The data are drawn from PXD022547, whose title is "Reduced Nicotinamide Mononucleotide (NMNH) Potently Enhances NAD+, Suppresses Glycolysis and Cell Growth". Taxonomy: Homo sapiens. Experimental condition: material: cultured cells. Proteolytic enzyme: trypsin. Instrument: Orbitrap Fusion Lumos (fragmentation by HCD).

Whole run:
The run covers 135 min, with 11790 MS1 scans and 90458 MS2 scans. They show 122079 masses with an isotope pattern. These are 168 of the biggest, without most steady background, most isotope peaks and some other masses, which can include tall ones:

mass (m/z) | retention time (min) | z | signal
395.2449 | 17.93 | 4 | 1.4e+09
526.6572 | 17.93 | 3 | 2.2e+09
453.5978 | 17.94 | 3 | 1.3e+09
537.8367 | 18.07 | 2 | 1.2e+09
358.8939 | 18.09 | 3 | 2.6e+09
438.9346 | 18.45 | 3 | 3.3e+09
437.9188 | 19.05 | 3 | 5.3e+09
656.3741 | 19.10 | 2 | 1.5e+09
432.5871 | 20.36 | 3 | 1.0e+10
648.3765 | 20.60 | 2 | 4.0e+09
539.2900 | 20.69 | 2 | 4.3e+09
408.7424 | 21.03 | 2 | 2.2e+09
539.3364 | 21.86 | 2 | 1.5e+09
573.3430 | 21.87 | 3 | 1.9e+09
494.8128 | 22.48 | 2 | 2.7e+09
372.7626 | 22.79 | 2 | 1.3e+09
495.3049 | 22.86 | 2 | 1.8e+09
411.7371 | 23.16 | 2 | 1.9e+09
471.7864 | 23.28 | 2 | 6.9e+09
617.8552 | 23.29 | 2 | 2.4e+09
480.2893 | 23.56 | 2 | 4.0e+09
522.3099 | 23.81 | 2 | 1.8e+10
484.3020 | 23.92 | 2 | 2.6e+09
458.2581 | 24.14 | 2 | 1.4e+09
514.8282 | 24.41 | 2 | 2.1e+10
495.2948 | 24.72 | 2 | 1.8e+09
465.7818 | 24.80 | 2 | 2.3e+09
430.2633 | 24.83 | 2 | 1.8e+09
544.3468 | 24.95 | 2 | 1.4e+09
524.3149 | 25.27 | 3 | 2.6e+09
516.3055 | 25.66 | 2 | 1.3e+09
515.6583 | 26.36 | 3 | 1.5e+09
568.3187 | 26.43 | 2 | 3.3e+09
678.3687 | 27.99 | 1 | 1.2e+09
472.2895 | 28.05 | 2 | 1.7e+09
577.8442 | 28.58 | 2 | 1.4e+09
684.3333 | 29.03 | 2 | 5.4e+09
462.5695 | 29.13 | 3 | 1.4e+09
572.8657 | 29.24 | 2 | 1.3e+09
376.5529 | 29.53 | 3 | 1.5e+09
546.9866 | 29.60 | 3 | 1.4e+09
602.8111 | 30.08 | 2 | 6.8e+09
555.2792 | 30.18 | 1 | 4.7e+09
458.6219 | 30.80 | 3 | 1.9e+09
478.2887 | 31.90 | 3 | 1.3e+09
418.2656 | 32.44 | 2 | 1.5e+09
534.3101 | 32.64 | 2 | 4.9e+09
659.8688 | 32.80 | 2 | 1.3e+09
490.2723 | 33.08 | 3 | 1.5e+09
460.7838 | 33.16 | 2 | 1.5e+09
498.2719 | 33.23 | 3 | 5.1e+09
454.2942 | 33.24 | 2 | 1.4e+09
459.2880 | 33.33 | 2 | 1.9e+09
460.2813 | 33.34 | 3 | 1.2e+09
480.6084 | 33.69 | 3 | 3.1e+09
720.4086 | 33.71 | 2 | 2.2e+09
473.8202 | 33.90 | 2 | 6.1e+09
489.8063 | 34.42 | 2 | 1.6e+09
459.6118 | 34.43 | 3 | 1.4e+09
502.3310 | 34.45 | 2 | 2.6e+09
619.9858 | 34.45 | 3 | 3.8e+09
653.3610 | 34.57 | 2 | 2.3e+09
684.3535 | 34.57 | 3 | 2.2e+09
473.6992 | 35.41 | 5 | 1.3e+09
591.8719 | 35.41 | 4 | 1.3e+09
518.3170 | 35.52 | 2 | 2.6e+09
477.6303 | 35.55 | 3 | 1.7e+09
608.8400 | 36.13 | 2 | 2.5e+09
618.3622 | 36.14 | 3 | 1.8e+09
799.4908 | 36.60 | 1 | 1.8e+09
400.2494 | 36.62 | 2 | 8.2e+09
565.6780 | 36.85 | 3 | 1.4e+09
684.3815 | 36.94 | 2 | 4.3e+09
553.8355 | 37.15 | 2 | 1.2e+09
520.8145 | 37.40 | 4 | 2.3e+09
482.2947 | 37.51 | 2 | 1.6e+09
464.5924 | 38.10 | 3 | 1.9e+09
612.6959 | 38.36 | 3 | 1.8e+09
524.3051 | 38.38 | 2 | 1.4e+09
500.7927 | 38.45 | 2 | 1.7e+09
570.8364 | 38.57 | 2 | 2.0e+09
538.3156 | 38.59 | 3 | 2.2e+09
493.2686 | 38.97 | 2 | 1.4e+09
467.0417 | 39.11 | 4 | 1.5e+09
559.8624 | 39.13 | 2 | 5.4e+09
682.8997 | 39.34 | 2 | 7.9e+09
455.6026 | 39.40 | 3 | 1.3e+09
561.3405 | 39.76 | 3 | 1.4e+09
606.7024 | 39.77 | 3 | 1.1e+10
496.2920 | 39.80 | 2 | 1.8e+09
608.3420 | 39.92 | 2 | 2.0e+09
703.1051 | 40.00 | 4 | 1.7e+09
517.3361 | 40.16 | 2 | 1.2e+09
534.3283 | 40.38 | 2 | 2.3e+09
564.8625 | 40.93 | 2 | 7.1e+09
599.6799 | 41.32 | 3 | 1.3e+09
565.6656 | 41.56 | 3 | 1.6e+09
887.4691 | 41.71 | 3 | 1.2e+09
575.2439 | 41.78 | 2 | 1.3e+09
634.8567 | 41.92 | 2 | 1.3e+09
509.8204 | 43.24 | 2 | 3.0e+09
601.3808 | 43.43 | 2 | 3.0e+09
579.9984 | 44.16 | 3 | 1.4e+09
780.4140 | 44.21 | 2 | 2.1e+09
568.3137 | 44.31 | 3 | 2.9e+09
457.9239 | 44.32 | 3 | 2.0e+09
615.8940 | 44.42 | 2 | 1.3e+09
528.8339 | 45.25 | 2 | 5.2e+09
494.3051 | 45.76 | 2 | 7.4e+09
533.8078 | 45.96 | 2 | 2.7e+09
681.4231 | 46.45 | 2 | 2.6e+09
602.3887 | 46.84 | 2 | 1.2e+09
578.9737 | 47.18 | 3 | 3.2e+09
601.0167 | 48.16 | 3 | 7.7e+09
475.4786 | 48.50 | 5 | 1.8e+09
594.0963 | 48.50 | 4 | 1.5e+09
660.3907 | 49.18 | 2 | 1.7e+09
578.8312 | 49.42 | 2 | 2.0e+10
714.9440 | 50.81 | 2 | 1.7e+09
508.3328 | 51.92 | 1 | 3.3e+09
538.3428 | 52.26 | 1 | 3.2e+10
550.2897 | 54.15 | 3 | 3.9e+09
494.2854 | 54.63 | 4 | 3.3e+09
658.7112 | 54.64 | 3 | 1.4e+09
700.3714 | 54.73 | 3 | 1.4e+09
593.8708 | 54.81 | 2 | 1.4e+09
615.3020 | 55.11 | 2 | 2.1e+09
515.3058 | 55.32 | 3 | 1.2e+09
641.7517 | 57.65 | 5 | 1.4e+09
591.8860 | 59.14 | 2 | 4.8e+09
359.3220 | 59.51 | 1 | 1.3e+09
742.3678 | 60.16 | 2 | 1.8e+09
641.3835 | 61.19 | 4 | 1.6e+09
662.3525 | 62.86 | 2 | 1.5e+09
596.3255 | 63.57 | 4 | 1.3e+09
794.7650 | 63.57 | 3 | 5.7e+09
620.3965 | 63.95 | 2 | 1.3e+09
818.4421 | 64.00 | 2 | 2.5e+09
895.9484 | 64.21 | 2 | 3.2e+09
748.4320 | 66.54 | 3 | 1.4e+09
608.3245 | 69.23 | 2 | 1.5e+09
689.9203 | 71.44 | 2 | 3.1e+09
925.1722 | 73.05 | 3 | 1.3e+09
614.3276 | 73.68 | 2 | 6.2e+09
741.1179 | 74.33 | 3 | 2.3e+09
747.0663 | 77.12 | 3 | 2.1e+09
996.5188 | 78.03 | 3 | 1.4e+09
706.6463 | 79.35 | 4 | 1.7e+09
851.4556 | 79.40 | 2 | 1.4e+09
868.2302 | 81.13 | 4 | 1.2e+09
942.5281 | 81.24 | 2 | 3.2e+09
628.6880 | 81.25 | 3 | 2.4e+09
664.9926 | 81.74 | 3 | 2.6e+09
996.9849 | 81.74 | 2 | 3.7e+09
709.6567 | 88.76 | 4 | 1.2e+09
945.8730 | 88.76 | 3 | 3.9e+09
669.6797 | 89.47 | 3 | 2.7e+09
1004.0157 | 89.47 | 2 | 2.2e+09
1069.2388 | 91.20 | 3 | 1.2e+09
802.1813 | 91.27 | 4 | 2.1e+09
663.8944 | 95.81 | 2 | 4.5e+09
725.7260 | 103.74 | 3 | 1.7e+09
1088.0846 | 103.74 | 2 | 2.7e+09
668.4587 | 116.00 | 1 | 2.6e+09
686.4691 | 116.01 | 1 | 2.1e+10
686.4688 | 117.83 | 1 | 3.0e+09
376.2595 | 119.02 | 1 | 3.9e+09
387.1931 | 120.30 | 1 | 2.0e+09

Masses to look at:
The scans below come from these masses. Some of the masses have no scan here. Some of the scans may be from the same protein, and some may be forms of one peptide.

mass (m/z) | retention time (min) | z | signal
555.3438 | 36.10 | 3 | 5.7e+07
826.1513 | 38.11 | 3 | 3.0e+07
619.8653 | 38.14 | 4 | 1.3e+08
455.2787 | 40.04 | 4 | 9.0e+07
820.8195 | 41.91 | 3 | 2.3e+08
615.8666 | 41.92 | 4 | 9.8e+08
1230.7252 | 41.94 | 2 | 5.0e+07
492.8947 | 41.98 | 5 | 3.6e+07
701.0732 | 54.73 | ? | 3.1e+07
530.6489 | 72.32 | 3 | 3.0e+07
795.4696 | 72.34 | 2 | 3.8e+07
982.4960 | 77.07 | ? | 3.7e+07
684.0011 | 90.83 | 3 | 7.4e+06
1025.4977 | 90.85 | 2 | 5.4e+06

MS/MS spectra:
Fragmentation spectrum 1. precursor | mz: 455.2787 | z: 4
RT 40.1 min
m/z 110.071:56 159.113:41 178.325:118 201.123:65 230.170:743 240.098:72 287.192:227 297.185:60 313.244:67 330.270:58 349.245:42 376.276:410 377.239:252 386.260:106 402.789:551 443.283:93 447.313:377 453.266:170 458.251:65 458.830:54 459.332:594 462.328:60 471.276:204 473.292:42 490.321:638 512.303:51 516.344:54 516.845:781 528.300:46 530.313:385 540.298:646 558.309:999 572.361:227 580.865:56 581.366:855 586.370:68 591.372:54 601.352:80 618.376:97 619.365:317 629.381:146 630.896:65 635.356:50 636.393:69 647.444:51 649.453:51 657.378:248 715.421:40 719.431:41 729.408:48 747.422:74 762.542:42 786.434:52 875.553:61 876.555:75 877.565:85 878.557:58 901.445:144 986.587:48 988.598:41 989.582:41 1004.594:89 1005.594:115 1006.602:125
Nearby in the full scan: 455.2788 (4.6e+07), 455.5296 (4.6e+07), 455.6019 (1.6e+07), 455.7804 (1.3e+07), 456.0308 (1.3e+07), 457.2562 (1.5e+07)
Candidate: [TMT6plex]-GPSSVEDIK[TMT6plex]AK[TMT6plex]
Estimated confidence: 99%
From: Nucleophosmin (NPM1, P06748)
Fragment assignments: 558.309 = b4, 581.366 = y6 2+, 516.845 = y5 2+, 230.170 = intact tag, 540.298 = b4-H2O, 459.332 = y4 2+, 402.789 = y3 2+, 376.276 = y1, 530.313 = a4, 447.313 = y2, 657.378 = b5, 572.361 = y6-H2O 2+, 287.192 = b1, 471.276 = b3, 453.266 = b3-H2O, 629.381 = a5, 901.445 = b7, 443.283 = a3, 630.896 = y7 2+, 715.421 = int EDIK[TMT6plex]

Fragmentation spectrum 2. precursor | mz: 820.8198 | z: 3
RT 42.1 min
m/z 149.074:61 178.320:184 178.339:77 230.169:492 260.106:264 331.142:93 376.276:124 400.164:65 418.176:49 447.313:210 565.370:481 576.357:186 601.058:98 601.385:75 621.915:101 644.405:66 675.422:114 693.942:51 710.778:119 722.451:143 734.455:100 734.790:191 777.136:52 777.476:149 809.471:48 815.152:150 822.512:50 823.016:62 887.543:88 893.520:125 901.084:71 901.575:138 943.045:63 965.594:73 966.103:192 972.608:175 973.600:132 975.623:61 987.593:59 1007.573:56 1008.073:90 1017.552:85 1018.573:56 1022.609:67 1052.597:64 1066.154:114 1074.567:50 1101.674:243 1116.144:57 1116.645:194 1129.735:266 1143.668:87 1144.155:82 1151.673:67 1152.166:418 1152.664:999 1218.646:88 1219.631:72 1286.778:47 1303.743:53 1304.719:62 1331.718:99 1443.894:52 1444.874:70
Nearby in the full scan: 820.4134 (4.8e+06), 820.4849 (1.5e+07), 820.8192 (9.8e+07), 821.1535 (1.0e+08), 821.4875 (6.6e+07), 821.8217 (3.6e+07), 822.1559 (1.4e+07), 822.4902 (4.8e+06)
Candidate: MQASIEK[TMT6plex]GGSLPK[TMT6plex]VEAK[TMT6plex]
Estimated confidence: 99%
From: Nucleophosmin (NPM1, P06748)
Fragment assignments: 230.169 = intact tag, 565.370 = y6 2+, 1129.735 = y6, 260.106 = b2, 447.313 = y2, 734.790 = y15 3+ M+1, 576.357 = y3, 815.152 = p-NH3 3+, 722.451 = y10 2+, 893.520 = b13 2+, 376.276 = y1, 710.778 = y14 3+, 675.422 = y4, 621.915 = y7 2+, 734.455 = y15 3+, 1331.718 = b11, 331.142 = b3, 1008.073 = b15 2+ M+1, 1218.646 = b10, 1017.552 = b7, 965.594 = y12 2+, 901.084 = y11 2+, 400.164 = b4-H2O, 943.045 = b14 2+, 1007.573 = b15 2+, 777.136 = y16 3+, 1443.894 = y10, 693.942 = y9 2+, 1074.567 = b8, 418.176 = b4

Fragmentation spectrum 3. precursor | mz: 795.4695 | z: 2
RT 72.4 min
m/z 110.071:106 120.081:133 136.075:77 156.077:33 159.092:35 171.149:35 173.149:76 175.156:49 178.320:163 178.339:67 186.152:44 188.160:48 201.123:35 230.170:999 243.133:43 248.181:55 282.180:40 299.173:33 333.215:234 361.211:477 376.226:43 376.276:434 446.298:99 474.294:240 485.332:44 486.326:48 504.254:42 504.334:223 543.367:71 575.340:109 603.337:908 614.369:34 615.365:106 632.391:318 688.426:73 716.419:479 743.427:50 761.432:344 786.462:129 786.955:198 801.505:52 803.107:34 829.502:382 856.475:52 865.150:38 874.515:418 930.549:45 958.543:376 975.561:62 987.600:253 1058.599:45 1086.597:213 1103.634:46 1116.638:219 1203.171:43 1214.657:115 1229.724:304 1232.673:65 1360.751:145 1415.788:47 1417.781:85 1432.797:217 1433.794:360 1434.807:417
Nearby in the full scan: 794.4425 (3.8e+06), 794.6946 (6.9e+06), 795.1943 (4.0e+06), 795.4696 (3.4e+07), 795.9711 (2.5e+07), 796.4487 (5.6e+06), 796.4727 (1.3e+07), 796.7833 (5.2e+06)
Candidate: [TMT6plex]-MLEILEQQK[TMT6plex]
Estimated confidence: 99%
From: Uridine 5'-monophosphate synthase (UMPS, P11172)
Fragment assignments: 230.170 = intact tag, 603.337 = b3, 716.419 = b4, 361.211 = b1, 376.276 = y1, 874.515 = y5, 829.502 = b5, 958.543 = b6, 761.432 = y4, 632.391 = y3, 1229.724 = y8, 987.600 = y6, 474.294 = b2, 333.215 = a1, 504.334 = y2, 1116.638 = y7, 1086.597 = b7, 786.955 = p-NH3 2+, 786.462 = p-H2O 2+, 1214.657 = b8, 575.340 = a3, 615.365 = y8 2+, 446.298 = a2, 688.426 = a4, 801.505 = a5, 743.427 = y4-H2O, 930.549 = a6, 243.133 = int LE

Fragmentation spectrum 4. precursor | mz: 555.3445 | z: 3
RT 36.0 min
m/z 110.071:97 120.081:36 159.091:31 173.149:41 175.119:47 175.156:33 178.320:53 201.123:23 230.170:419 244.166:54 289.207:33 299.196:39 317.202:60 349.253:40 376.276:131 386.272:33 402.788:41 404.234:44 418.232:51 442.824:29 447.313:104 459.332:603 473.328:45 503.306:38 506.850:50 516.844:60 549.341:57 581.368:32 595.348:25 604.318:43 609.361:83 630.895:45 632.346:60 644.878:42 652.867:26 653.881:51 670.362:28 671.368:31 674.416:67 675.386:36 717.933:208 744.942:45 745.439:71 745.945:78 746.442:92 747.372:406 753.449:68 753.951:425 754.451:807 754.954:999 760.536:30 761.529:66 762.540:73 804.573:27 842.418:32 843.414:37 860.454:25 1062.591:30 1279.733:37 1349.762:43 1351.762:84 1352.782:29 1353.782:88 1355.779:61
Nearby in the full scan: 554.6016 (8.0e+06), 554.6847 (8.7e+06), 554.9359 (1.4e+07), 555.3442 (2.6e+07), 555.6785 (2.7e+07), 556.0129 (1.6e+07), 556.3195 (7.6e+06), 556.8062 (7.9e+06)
Against scan 1, the neutral mass is about 154.07 Da lighter. Shared peaks include that scan's y1, y2, y3 2+, y4 2+, y5 2+, y6 2+ and y7 2+. Moved by the same mass: scan 1's b3 to 317.202 (b1 here), b4 to 404.234 (b2 here), b5 to 503.306 (b3 here), b7 to 747.372 (b5 here).
Candidate: [TMT6plex]-SSVEDIK[TMT6plex]AK[TMT6plex]
Estimated confidence: 98%
From: Nucleophosmin (NPM1, P06748) (or a close relative)
Fragment assignments: 459.332 = y4 2+, 230.170 = intact tag, 747.372 = b5, 376.276 = y1, 447.313 = y2, 609.361 = b7 2+, 674.416 = y8 2+, 632.346 = b4, 516.844 = y5 2+, 317.202 = b1, 549.341 = p-H2O 3+, 630.895 = y7 2+, 404.234 = b2, 644.878 = b8 2+, 402.788 = y3 2+, 503.306 = b3, 289.207 = a1, 581.368 = y6 2+, 804.573 = y3, 860.454 = b6

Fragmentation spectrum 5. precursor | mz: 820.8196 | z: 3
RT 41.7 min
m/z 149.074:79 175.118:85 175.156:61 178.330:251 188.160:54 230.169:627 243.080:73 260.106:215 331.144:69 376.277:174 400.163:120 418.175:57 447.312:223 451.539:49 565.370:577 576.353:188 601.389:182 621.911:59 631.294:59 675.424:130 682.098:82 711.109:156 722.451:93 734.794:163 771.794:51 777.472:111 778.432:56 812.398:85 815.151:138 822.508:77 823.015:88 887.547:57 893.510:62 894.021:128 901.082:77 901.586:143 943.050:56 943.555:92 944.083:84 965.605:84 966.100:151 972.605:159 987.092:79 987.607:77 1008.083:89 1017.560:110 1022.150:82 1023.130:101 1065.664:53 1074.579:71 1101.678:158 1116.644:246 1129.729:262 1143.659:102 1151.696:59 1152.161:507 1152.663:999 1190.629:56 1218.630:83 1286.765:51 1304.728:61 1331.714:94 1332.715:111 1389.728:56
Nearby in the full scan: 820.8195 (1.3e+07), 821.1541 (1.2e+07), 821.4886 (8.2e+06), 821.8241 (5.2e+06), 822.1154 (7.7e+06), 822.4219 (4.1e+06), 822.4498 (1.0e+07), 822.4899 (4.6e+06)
The same precursor as scan 2 and at about the same time. Shared peaks include that scan's y3, y4, y6, y6 2+, y7 2+, y10 2+, y11 2+ and y12 2+.
Candidate: MQASIEK[TMT6plex]GGSLPK[TMT6plex]VEAK[TMT6plex]
Estimated confidence: 99%
From: Nucleophosmin (NPM1, P06748)
Fragment assignments: 230.169 = intact tag, 565.370 = y6 2+, 1129.729 = y6, 447.312 = y2, 260.106 = b2, 576.353 = y3, 376.277 = y1, 966.100 = y12 2+ M+1, 901.586 = y11 2+ M+1, 815.151 = p-NH3 3+, 675.424 = y4, 400.163 = b4-H2O, 1332.715 = b11 M+1, 1017.560 = b7, 1331.714 = b11, 722.451 = y10 2+, 943.555 = b14 2+ M+1, 965.605 = y12 2+, 1218.630 = b10, 1022.150 = y13 2+, 901.082 = y11 2+, 243.080 = b2-NH3, 1074.579 = b8, 331.144 = b3, 893.510 = b13 2+, 621.911 = y7 2+, 418.175 = b4, 943.050 = b14 2+, 1065.664 = y14 2+

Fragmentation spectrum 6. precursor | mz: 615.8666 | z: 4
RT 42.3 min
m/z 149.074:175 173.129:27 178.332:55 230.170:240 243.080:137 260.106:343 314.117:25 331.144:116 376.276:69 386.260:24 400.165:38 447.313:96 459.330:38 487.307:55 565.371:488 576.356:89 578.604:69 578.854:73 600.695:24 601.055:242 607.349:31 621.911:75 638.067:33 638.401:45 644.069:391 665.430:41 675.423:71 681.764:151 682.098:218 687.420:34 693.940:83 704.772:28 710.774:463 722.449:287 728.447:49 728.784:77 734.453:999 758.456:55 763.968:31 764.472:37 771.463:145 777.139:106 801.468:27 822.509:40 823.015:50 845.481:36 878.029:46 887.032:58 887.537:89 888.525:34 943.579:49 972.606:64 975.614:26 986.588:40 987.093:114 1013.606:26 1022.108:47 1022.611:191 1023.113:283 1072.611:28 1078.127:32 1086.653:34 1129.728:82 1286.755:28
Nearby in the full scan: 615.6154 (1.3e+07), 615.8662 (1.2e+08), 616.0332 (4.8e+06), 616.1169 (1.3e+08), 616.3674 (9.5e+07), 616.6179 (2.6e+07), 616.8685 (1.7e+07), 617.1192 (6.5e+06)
Same neutral mass as scan 2, in a different charge state and at about the same time. The peaks in common include that scan's y6, y6 2+, y7 2+, y9 2+, y10 2+, y14 3+, y15 3+ and y16 3+.
Candidate: MQASIEK[TMT6plex]GGSLPK[TMT6plex]VEAK[TMT6plex]
Estimated confidence: 99%
From: Nucleophosmin (NPM1, P06748)
Fragment assignments: 734.453 = y15 3+, 565.371 = y6 2+, 710.774 = y14 3+, 644.069 = y12 3+, 260.106 = b2, 722.449 = y10 2+, 601.055 = y11 3+, 230.170 = intact tag, 682.098 = y13 3+ M+1, 681.764 = y13 3+, 243.080 = b2-NH3, 331.144 = b3, 777.139 = y16 3+, 447.313 = y2, 576.356 = y3, 693.940 = y9 2+, 1129.728 = y6, 621.911 = y7 2+, 675.423 = y4, 376.276 = y1, 487.307 = int EK[TMT6plex], 665.430 = y8 2+, 400.165 = b4-H2O, 687.420 = int SIEK[TMT6plex], 314.117 = b3-NH3

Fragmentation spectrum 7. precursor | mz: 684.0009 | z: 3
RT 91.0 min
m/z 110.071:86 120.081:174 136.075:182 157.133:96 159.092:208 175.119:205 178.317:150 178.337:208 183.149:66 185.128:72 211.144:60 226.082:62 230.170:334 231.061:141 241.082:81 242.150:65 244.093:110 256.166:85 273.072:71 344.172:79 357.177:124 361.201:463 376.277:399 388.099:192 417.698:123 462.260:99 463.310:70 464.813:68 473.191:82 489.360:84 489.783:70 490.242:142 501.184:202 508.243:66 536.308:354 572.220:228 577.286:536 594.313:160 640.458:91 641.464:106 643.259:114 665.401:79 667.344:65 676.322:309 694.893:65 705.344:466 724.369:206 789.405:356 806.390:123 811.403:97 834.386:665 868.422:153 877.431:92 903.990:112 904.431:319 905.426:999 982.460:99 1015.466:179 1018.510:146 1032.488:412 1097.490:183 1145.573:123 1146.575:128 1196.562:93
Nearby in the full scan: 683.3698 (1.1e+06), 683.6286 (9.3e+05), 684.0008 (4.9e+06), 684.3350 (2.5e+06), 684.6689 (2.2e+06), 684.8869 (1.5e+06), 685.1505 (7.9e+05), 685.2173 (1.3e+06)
Candidate: [TMT6plex]-MTDQEAIQDLWQ[Deamidated]WR
Estimated confidence: 99%
From: Nucleophosmin (NPM1, P06748)
Fragment assignments: 905.426 = b6, 834.386 = b5, 577.286 = b3, 705.344 = b4, 361.201 = y2, 1032.488 = y7, 789.405 = y5, 230.170 = intact tag, 904.431 = y6, 676.322 = y4, 159.092 = immonium W, 175.119 = y1, 1015.466 = y7-NH3, 1018.510 = b7, 490.242 = y3, 1146.575 = b8, 357.177 = int IQD, 806.390 = a5, 1145.573 = y8, 244.093 = int DQ, 462.260 = b2, 157.133 = int AI-CO, 877.431 = a6, 344.172 = y2-NH3, 185.128 = int AI, 242.150 = int IQ

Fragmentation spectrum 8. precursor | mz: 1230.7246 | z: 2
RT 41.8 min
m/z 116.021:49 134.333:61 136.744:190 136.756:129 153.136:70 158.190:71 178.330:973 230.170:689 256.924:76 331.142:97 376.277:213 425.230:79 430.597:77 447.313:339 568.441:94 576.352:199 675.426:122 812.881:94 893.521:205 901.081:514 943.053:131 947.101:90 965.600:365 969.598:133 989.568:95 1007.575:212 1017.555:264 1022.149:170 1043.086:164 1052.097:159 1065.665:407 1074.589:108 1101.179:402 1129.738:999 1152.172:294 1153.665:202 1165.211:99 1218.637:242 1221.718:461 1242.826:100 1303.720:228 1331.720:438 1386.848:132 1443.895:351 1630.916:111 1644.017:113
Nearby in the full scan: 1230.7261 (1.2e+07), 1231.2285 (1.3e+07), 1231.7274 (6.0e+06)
The same neutral mass as scan 5, at another charge and at about the same time. Shared peaks include scan 5's y2, y3, y4, y6, y11 2+, y12 2+, y13 2+ and y14 2+.
Candidate: MQASIEK[TMT6plex]GGSLPK[TMT6plex]VEAK[TMT6plex]
Estimated confidence: 99%
From: Nucleophosmin (NPM1, P06748)
Fragment assignments: 1129.738 = y6, 230.170 = intact tag, 901.081 = y11 2+, 1221.718 = p-H2O 2+, 1331.720 = b11, 1065.665 = y14 2+, 1101.179 = y15 2+, 965.600 = y12 2+, 1443.895 = y10, 447.313 = y2, 1017.555 = b7, 1218.637 = b10, 1303.720 = a11, 376.277 = y1, 1007.575 = b15 2+, 893.521 = b13 2+, 576.352 = y3, 1022.149 = y13 2+, 1043.086 = b16 2+, 943.053 = b14 2+, 675.426 = y4, 1074.589 = b8, 1242.826 = y7, 1165.211 = y16 2+, 331.142 = b3, 989.568 = a7

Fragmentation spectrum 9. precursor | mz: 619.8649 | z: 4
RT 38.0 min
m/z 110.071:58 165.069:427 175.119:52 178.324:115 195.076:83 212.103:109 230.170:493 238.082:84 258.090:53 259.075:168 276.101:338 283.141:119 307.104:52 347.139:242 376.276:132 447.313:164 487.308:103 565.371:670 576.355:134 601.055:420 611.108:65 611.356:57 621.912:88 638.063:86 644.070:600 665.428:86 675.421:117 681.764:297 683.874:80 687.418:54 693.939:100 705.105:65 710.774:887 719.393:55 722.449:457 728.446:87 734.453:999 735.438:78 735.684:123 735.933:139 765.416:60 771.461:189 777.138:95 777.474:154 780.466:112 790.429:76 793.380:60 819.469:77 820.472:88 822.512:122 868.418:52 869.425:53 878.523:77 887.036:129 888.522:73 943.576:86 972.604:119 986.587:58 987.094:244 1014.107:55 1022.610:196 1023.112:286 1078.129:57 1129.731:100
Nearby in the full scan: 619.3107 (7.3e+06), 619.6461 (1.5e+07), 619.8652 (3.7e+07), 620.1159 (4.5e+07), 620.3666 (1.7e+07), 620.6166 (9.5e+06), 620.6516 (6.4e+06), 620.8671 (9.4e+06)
Compared with scan 2, this peptide measures about 15.99 Da heavier. Shared peaks include scan 2's y6, y6 2+, y7 2+, y9 2+, y10 2+, y14 3+, y15 3+ and y16 3+. Shifted by that mass: scan 2's b2 to 276.101, b3 to 347.139.
Candidate: M[Oxidation]QASIEK[TMT6plex]GGSLPK[TMT6plex]VEAK[TMT6plex]
Estimated confidence: 99%
From: Nucleophosmin (NPM1, P06748)
Fragment assignments: 734.453 = y15 3+, 710.774 = y14 3+, 565.371 = y6 2+, 644.070 = y12 3+, 230.170 = intact tag, 722.449 = y10 2+, 601.055 = y11 3+, 276.101 = b2, 681.764 = y13 3+, 347.139 = b3, 259.075 = b2-NH3, 447.313 = y2, 777.474 = y16 3+ M+1, 576.355 = y3, 376.276 = y1, 283.141 = b3-CH4SO, 675.421 = y4, 212.103 = b2-CH4SO, 487.308 = int EK[TMT6plex], 693.939 = y9 2+, 1129.731 = y6, 777.138 = y16 3+, 621.912 = y7 2+, 665.428 = y8 2+, 258.090 = b2-H2O

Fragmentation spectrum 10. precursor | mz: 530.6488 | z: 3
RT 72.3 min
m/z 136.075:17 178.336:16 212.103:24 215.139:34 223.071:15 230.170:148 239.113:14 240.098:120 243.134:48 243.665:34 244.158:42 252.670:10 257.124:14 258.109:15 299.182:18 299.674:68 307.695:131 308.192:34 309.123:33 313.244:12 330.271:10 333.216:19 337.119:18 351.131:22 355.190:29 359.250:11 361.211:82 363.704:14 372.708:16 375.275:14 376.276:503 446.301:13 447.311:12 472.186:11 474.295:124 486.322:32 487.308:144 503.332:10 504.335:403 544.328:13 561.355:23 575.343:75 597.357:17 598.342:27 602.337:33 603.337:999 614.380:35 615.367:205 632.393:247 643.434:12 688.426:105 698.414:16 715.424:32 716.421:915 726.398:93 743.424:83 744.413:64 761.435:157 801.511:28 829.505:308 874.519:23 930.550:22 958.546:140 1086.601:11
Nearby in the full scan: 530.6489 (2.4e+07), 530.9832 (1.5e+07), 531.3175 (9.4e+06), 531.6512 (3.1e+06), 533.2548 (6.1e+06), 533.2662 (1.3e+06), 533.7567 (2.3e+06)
Same neutral mass as scan 3, in a different charge state and at about the same time. Recurring here: scan 3's b6, b7, y1, y2, y3, y4, y5 and y8 2+.
Candidate: [TMT6plex]-MLEILEQQK[TMT6plex]
Estimated confidence: 99%
From: Uridine 5'-monophosphate synthase (UMPS, P11172)
Fragment assignments: 603.337 = b3, 716.421 = b4, 376.276 = y1, 504.335 = y2, 829.505 = b5, 632.393 = y3, 615.367 = y8 2+, 761.435 = y4, 230.170 = intact tag, 487.308 = y2-NH3, 958.546 = b6, 474.295 = b2, 240.098 = int EQ-H2O, 688.426 = a4, 743.424 = y4-H2O, 361.211 = b1, 575.343 = a3, 744.413 = y4-NH3, 243.134 = int LE, 244.158 = y2-NH3 2+, 614.380 = y3-H2O, 215.139 = int LE-CO, 486.322 = y2-H2O, 801.511 = a5, 874.519 = y5, 930.550 = a6, 333.216 = a1, 372.708 = y4-NH3 2+, 698.414 = b4-H2O, 258.109 = int EQ, 257.124 = int QQ, 446.301 = a2, 1086.601 = b7, 359.250 = y1-NH3, 252.670 = y2 2+

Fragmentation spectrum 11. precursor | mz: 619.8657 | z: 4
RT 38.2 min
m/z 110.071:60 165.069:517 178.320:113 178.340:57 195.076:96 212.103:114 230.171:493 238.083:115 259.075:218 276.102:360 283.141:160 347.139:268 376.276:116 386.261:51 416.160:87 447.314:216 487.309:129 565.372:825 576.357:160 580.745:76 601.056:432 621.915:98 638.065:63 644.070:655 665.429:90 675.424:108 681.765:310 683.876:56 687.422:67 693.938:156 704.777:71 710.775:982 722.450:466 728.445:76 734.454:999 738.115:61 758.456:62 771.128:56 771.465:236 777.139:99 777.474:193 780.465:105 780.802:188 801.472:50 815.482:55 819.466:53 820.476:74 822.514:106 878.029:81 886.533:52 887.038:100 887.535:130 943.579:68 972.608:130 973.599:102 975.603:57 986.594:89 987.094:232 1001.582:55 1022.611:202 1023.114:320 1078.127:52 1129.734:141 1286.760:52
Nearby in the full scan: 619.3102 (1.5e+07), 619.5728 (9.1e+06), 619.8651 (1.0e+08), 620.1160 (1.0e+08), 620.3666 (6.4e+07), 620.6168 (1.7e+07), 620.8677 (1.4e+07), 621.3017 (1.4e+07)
Same precursor as scan 9 and at about the same time. Shared peaks include scan 9's y9 2+, y10 2+, y11 3+, y12 3+, y13 3+, y14 3+, y15 3+ and y16 3+.
Candidate: M[Oxidation]QASIEK[TMT6plex]GGSLPK[TMT6plex]VEAK[TMT6plex]
Estimated confidence: 99%
From: Nucleophosmin (NPM1, P06748)
Fragment assignments: 734.454 = y15 3+, 710.775 = y14 3+, 565.372 = y6 2+, 644.070 = y12 3+, 230.171 = intact tag, 722.450 = y10 2+, 601.056 = y11 3+, 276.102 = b2, 681.765 = y13 3+, 347.139 = b3, 259.075 = b2-NH3, 447.314 = y2, 777.474 = y16 3+ M+1, 576.357 = y3, 283.141 = b3-CH4SO, 693.938 = y9 2+, 1129.734 = y6, 487.309 = int EK[TMT6plex], 376.276 = y1, 212.103 = b2-CH4SO, 675.424 = y4, 777.139 = y16 3+, 621.915 = y7 2+, 665.429 = y8 2+, 416.160 = b4-H2O, 687.422 = int SIEK[TMT6plex]

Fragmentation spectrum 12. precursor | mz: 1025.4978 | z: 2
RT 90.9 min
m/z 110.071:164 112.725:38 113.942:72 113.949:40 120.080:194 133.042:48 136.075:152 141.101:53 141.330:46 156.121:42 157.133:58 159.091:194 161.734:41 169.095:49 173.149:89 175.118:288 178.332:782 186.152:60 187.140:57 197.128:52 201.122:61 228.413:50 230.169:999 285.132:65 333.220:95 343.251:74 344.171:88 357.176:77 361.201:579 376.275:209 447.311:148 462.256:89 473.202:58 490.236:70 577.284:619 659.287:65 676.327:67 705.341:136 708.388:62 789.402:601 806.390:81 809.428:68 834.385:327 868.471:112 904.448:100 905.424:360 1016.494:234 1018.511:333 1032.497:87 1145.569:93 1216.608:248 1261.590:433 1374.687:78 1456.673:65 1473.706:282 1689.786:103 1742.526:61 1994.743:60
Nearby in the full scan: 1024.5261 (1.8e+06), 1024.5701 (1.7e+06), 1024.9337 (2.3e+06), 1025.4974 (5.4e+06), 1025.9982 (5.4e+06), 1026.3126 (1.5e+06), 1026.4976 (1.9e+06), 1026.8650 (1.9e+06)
The same neutral mass as scan 7, at another charge and at about the same time. Shared peaks include scan 7's b7, y1, y2, y3, y4, y5, y7 and y8.
Candidate: [TMT6plex]-MTDQEAIQDLWQ[Deamidated]WR
Estimated confidence: 99%
From: Nucleophosmin (NPM1, P06748)
Fragment assignments: 230.169 = intact tag, 577.284 = b3, 789.402 = y5, 361.201 = y2, 1261.590 = b9, 905.424 = b6, 1018.511 = b7, 834.385 = b5, 175.118 = y1, 1473.706 = y11, 1216.608 = y9, 1016.494 = p-H2O 2+, 159.091 = immonium W, 705.341 = b4, 1689.786 = b12, 333.220 = a1, 1145.569 = y8, 462.256 = b2, 344.171 = y2-NH3, 1032.497 = y7, 806.390 = a5, 1374.687 = b10, 357.176 = int IQD, 490.236 = y3, 676.327 = y4, 1456.673 = y11-NH3, 659.287 = y4-NH3

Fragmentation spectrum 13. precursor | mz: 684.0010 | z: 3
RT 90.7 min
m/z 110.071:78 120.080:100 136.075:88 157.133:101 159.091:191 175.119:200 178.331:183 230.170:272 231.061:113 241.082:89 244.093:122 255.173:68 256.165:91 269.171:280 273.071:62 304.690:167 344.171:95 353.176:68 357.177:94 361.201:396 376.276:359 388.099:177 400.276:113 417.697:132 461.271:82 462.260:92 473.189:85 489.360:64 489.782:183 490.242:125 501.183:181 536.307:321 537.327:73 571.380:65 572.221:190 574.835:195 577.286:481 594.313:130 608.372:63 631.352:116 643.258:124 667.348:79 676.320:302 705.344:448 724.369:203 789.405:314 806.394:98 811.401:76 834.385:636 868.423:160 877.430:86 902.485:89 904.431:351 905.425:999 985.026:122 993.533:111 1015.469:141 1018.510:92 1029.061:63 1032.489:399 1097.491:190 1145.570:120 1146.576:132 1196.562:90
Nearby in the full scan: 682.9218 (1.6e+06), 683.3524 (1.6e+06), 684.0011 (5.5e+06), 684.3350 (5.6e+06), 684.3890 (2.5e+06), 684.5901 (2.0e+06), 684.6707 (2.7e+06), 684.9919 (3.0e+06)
The same neutral mass as scan 12, in a different charge state and at about the same time. Recurring here: that scan's b7, y1, y2, y3, y4, y5, y7 and y8.
Candidate: [TMT6plex]-MTDQEAIQDLWQ[Deamidated]WR
Estimated confidence: 99%
From: Nucleophosmin (NPM1, P06748)
Fragment assignments: 905.425 = b6, 834.385 = b5, 577.286 = b3, 705.344 = b4, 1032.489 = y7, 361.201 = y2, 904.431 = y6, 789.405 = y5, 676.320 = y4, 230.170 = intact tag, 175.119 = y1, 159.091 = immonium W, 1015.469 = y7-NH3, 1146.576 = b8, 490.242 = y3, 244.093 = int DQ, 1145.570 = y8, 806.394 = a5, 344.171 = y2-NH3, 357.177 = int IQD, 1018.510 = b7, 462.260 = b2, 877.430 = a6

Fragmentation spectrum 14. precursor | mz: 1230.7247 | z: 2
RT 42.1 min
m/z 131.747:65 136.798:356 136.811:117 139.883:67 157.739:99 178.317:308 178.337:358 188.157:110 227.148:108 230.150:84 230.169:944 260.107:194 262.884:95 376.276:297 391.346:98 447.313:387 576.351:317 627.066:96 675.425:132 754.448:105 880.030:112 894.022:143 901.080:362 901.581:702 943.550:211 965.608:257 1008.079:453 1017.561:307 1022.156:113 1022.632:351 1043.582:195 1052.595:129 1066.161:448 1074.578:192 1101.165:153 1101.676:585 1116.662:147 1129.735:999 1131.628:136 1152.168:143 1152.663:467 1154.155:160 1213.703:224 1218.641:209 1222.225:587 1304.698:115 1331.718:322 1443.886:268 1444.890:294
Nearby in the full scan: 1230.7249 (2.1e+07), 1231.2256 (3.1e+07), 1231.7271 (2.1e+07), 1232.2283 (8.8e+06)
The same precursor as scan 8 and at about the same time. Shared peaks include that scan's y3, y4, y6, y10, y11 2+, y12 2+, y13 2+ and y15 2+.
Candidate: MQASIEK[TMT6plex]GGSLPK[TMT6plex]VEAK[TMT6plex]
Estimated confidence: 99%
From: Nucleophosmin (NPM1, P06748)
Fragment assignments: 1129.735 = y6, 230.169 = intact tag, 901.581 = y11 2+ M+1, 1222.225 = p-NH3 2+, 447.313 = y2, 901.080 = y11 2+, 1331.718 = b11, 576.351 = y3, 1017.561 = b7, 376.276 = y1, 1444.890 = y10 M+1, 1443.886 = y10, 965.608 = y12 2+, 1218.641 = b10, 260.107 = b2, 1074.578 = b8, 1101.165 = y15 2+, 675.425 = y4, 1022.156 = y13 2+

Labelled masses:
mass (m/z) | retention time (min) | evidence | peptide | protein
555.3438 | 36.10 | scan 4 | [TMT6plex]-SSVEDIK[TMT6plex]AK[TMT6plex] | NPM1 (or a close relative)
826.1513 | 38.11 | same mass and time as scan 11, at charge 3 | M[Oxidation]QASIEK[TMT6plex]GGSLPK[TMT6plex]VEAK[TMT6plex] | NPM1
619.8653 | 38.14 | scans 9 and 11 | M[Oxidation]QASIEK[TMT6plex]GGSLPK[TMT6plex]VEAK[TMT6plex] | NPM1
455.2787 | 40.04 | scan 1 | [TMT6plex]-GPSSVEDIK[TMT6plex]AK[TMT6plex] | NPM1
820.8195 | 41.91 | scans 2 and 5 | MQASIEK[TMT6plex]GGSLPK[TMT6plex]VEAK[TMT6plex] | NPM1
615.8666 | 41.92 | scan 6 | MQASIEK[TMT6plex]GGSLPK[TMT6plex]VEAK[TMT6plex] | NPM1
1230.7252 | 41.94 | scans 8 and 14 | MQASIEK[TMT6plex]GGSLPK[TMT6plex]VEAK[TMT6plex] | NPM1
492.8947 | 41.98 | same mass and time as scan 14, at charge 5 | MQASIEK[TMT6plex]GGSLPK[TMT6plex]VEAK[TMT6plex] | NPM1
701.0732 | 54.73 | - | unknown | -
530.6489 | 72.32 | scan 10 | [TMT6plex]-MLEILEQQK[TMT6plex] | UMPS
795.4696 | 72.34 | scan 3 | [TMT6plex]-MLEILEQQK[TMT6plex] | UMPS
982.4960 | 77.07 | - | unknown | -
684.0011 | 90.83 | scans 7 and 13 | [TMT6plex]-MTDQEAIQDLWQ[Deamidated]WR | NPM1
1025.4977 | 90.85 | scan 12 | [TMT6plex]-MTDQEAIQDLWQ[Deamidated]WR | NPM1

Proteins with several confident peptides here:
- Scans 1, 2, 4, 5, 6, 7, 8, 9, 11, 12, 13 and 14: 4 peptides of Nucleophosmin (NPM1, P06748). These scans cover residues 240-267 and 278-291 of its 294 residues. 1 of the peptides could also come from a close relative.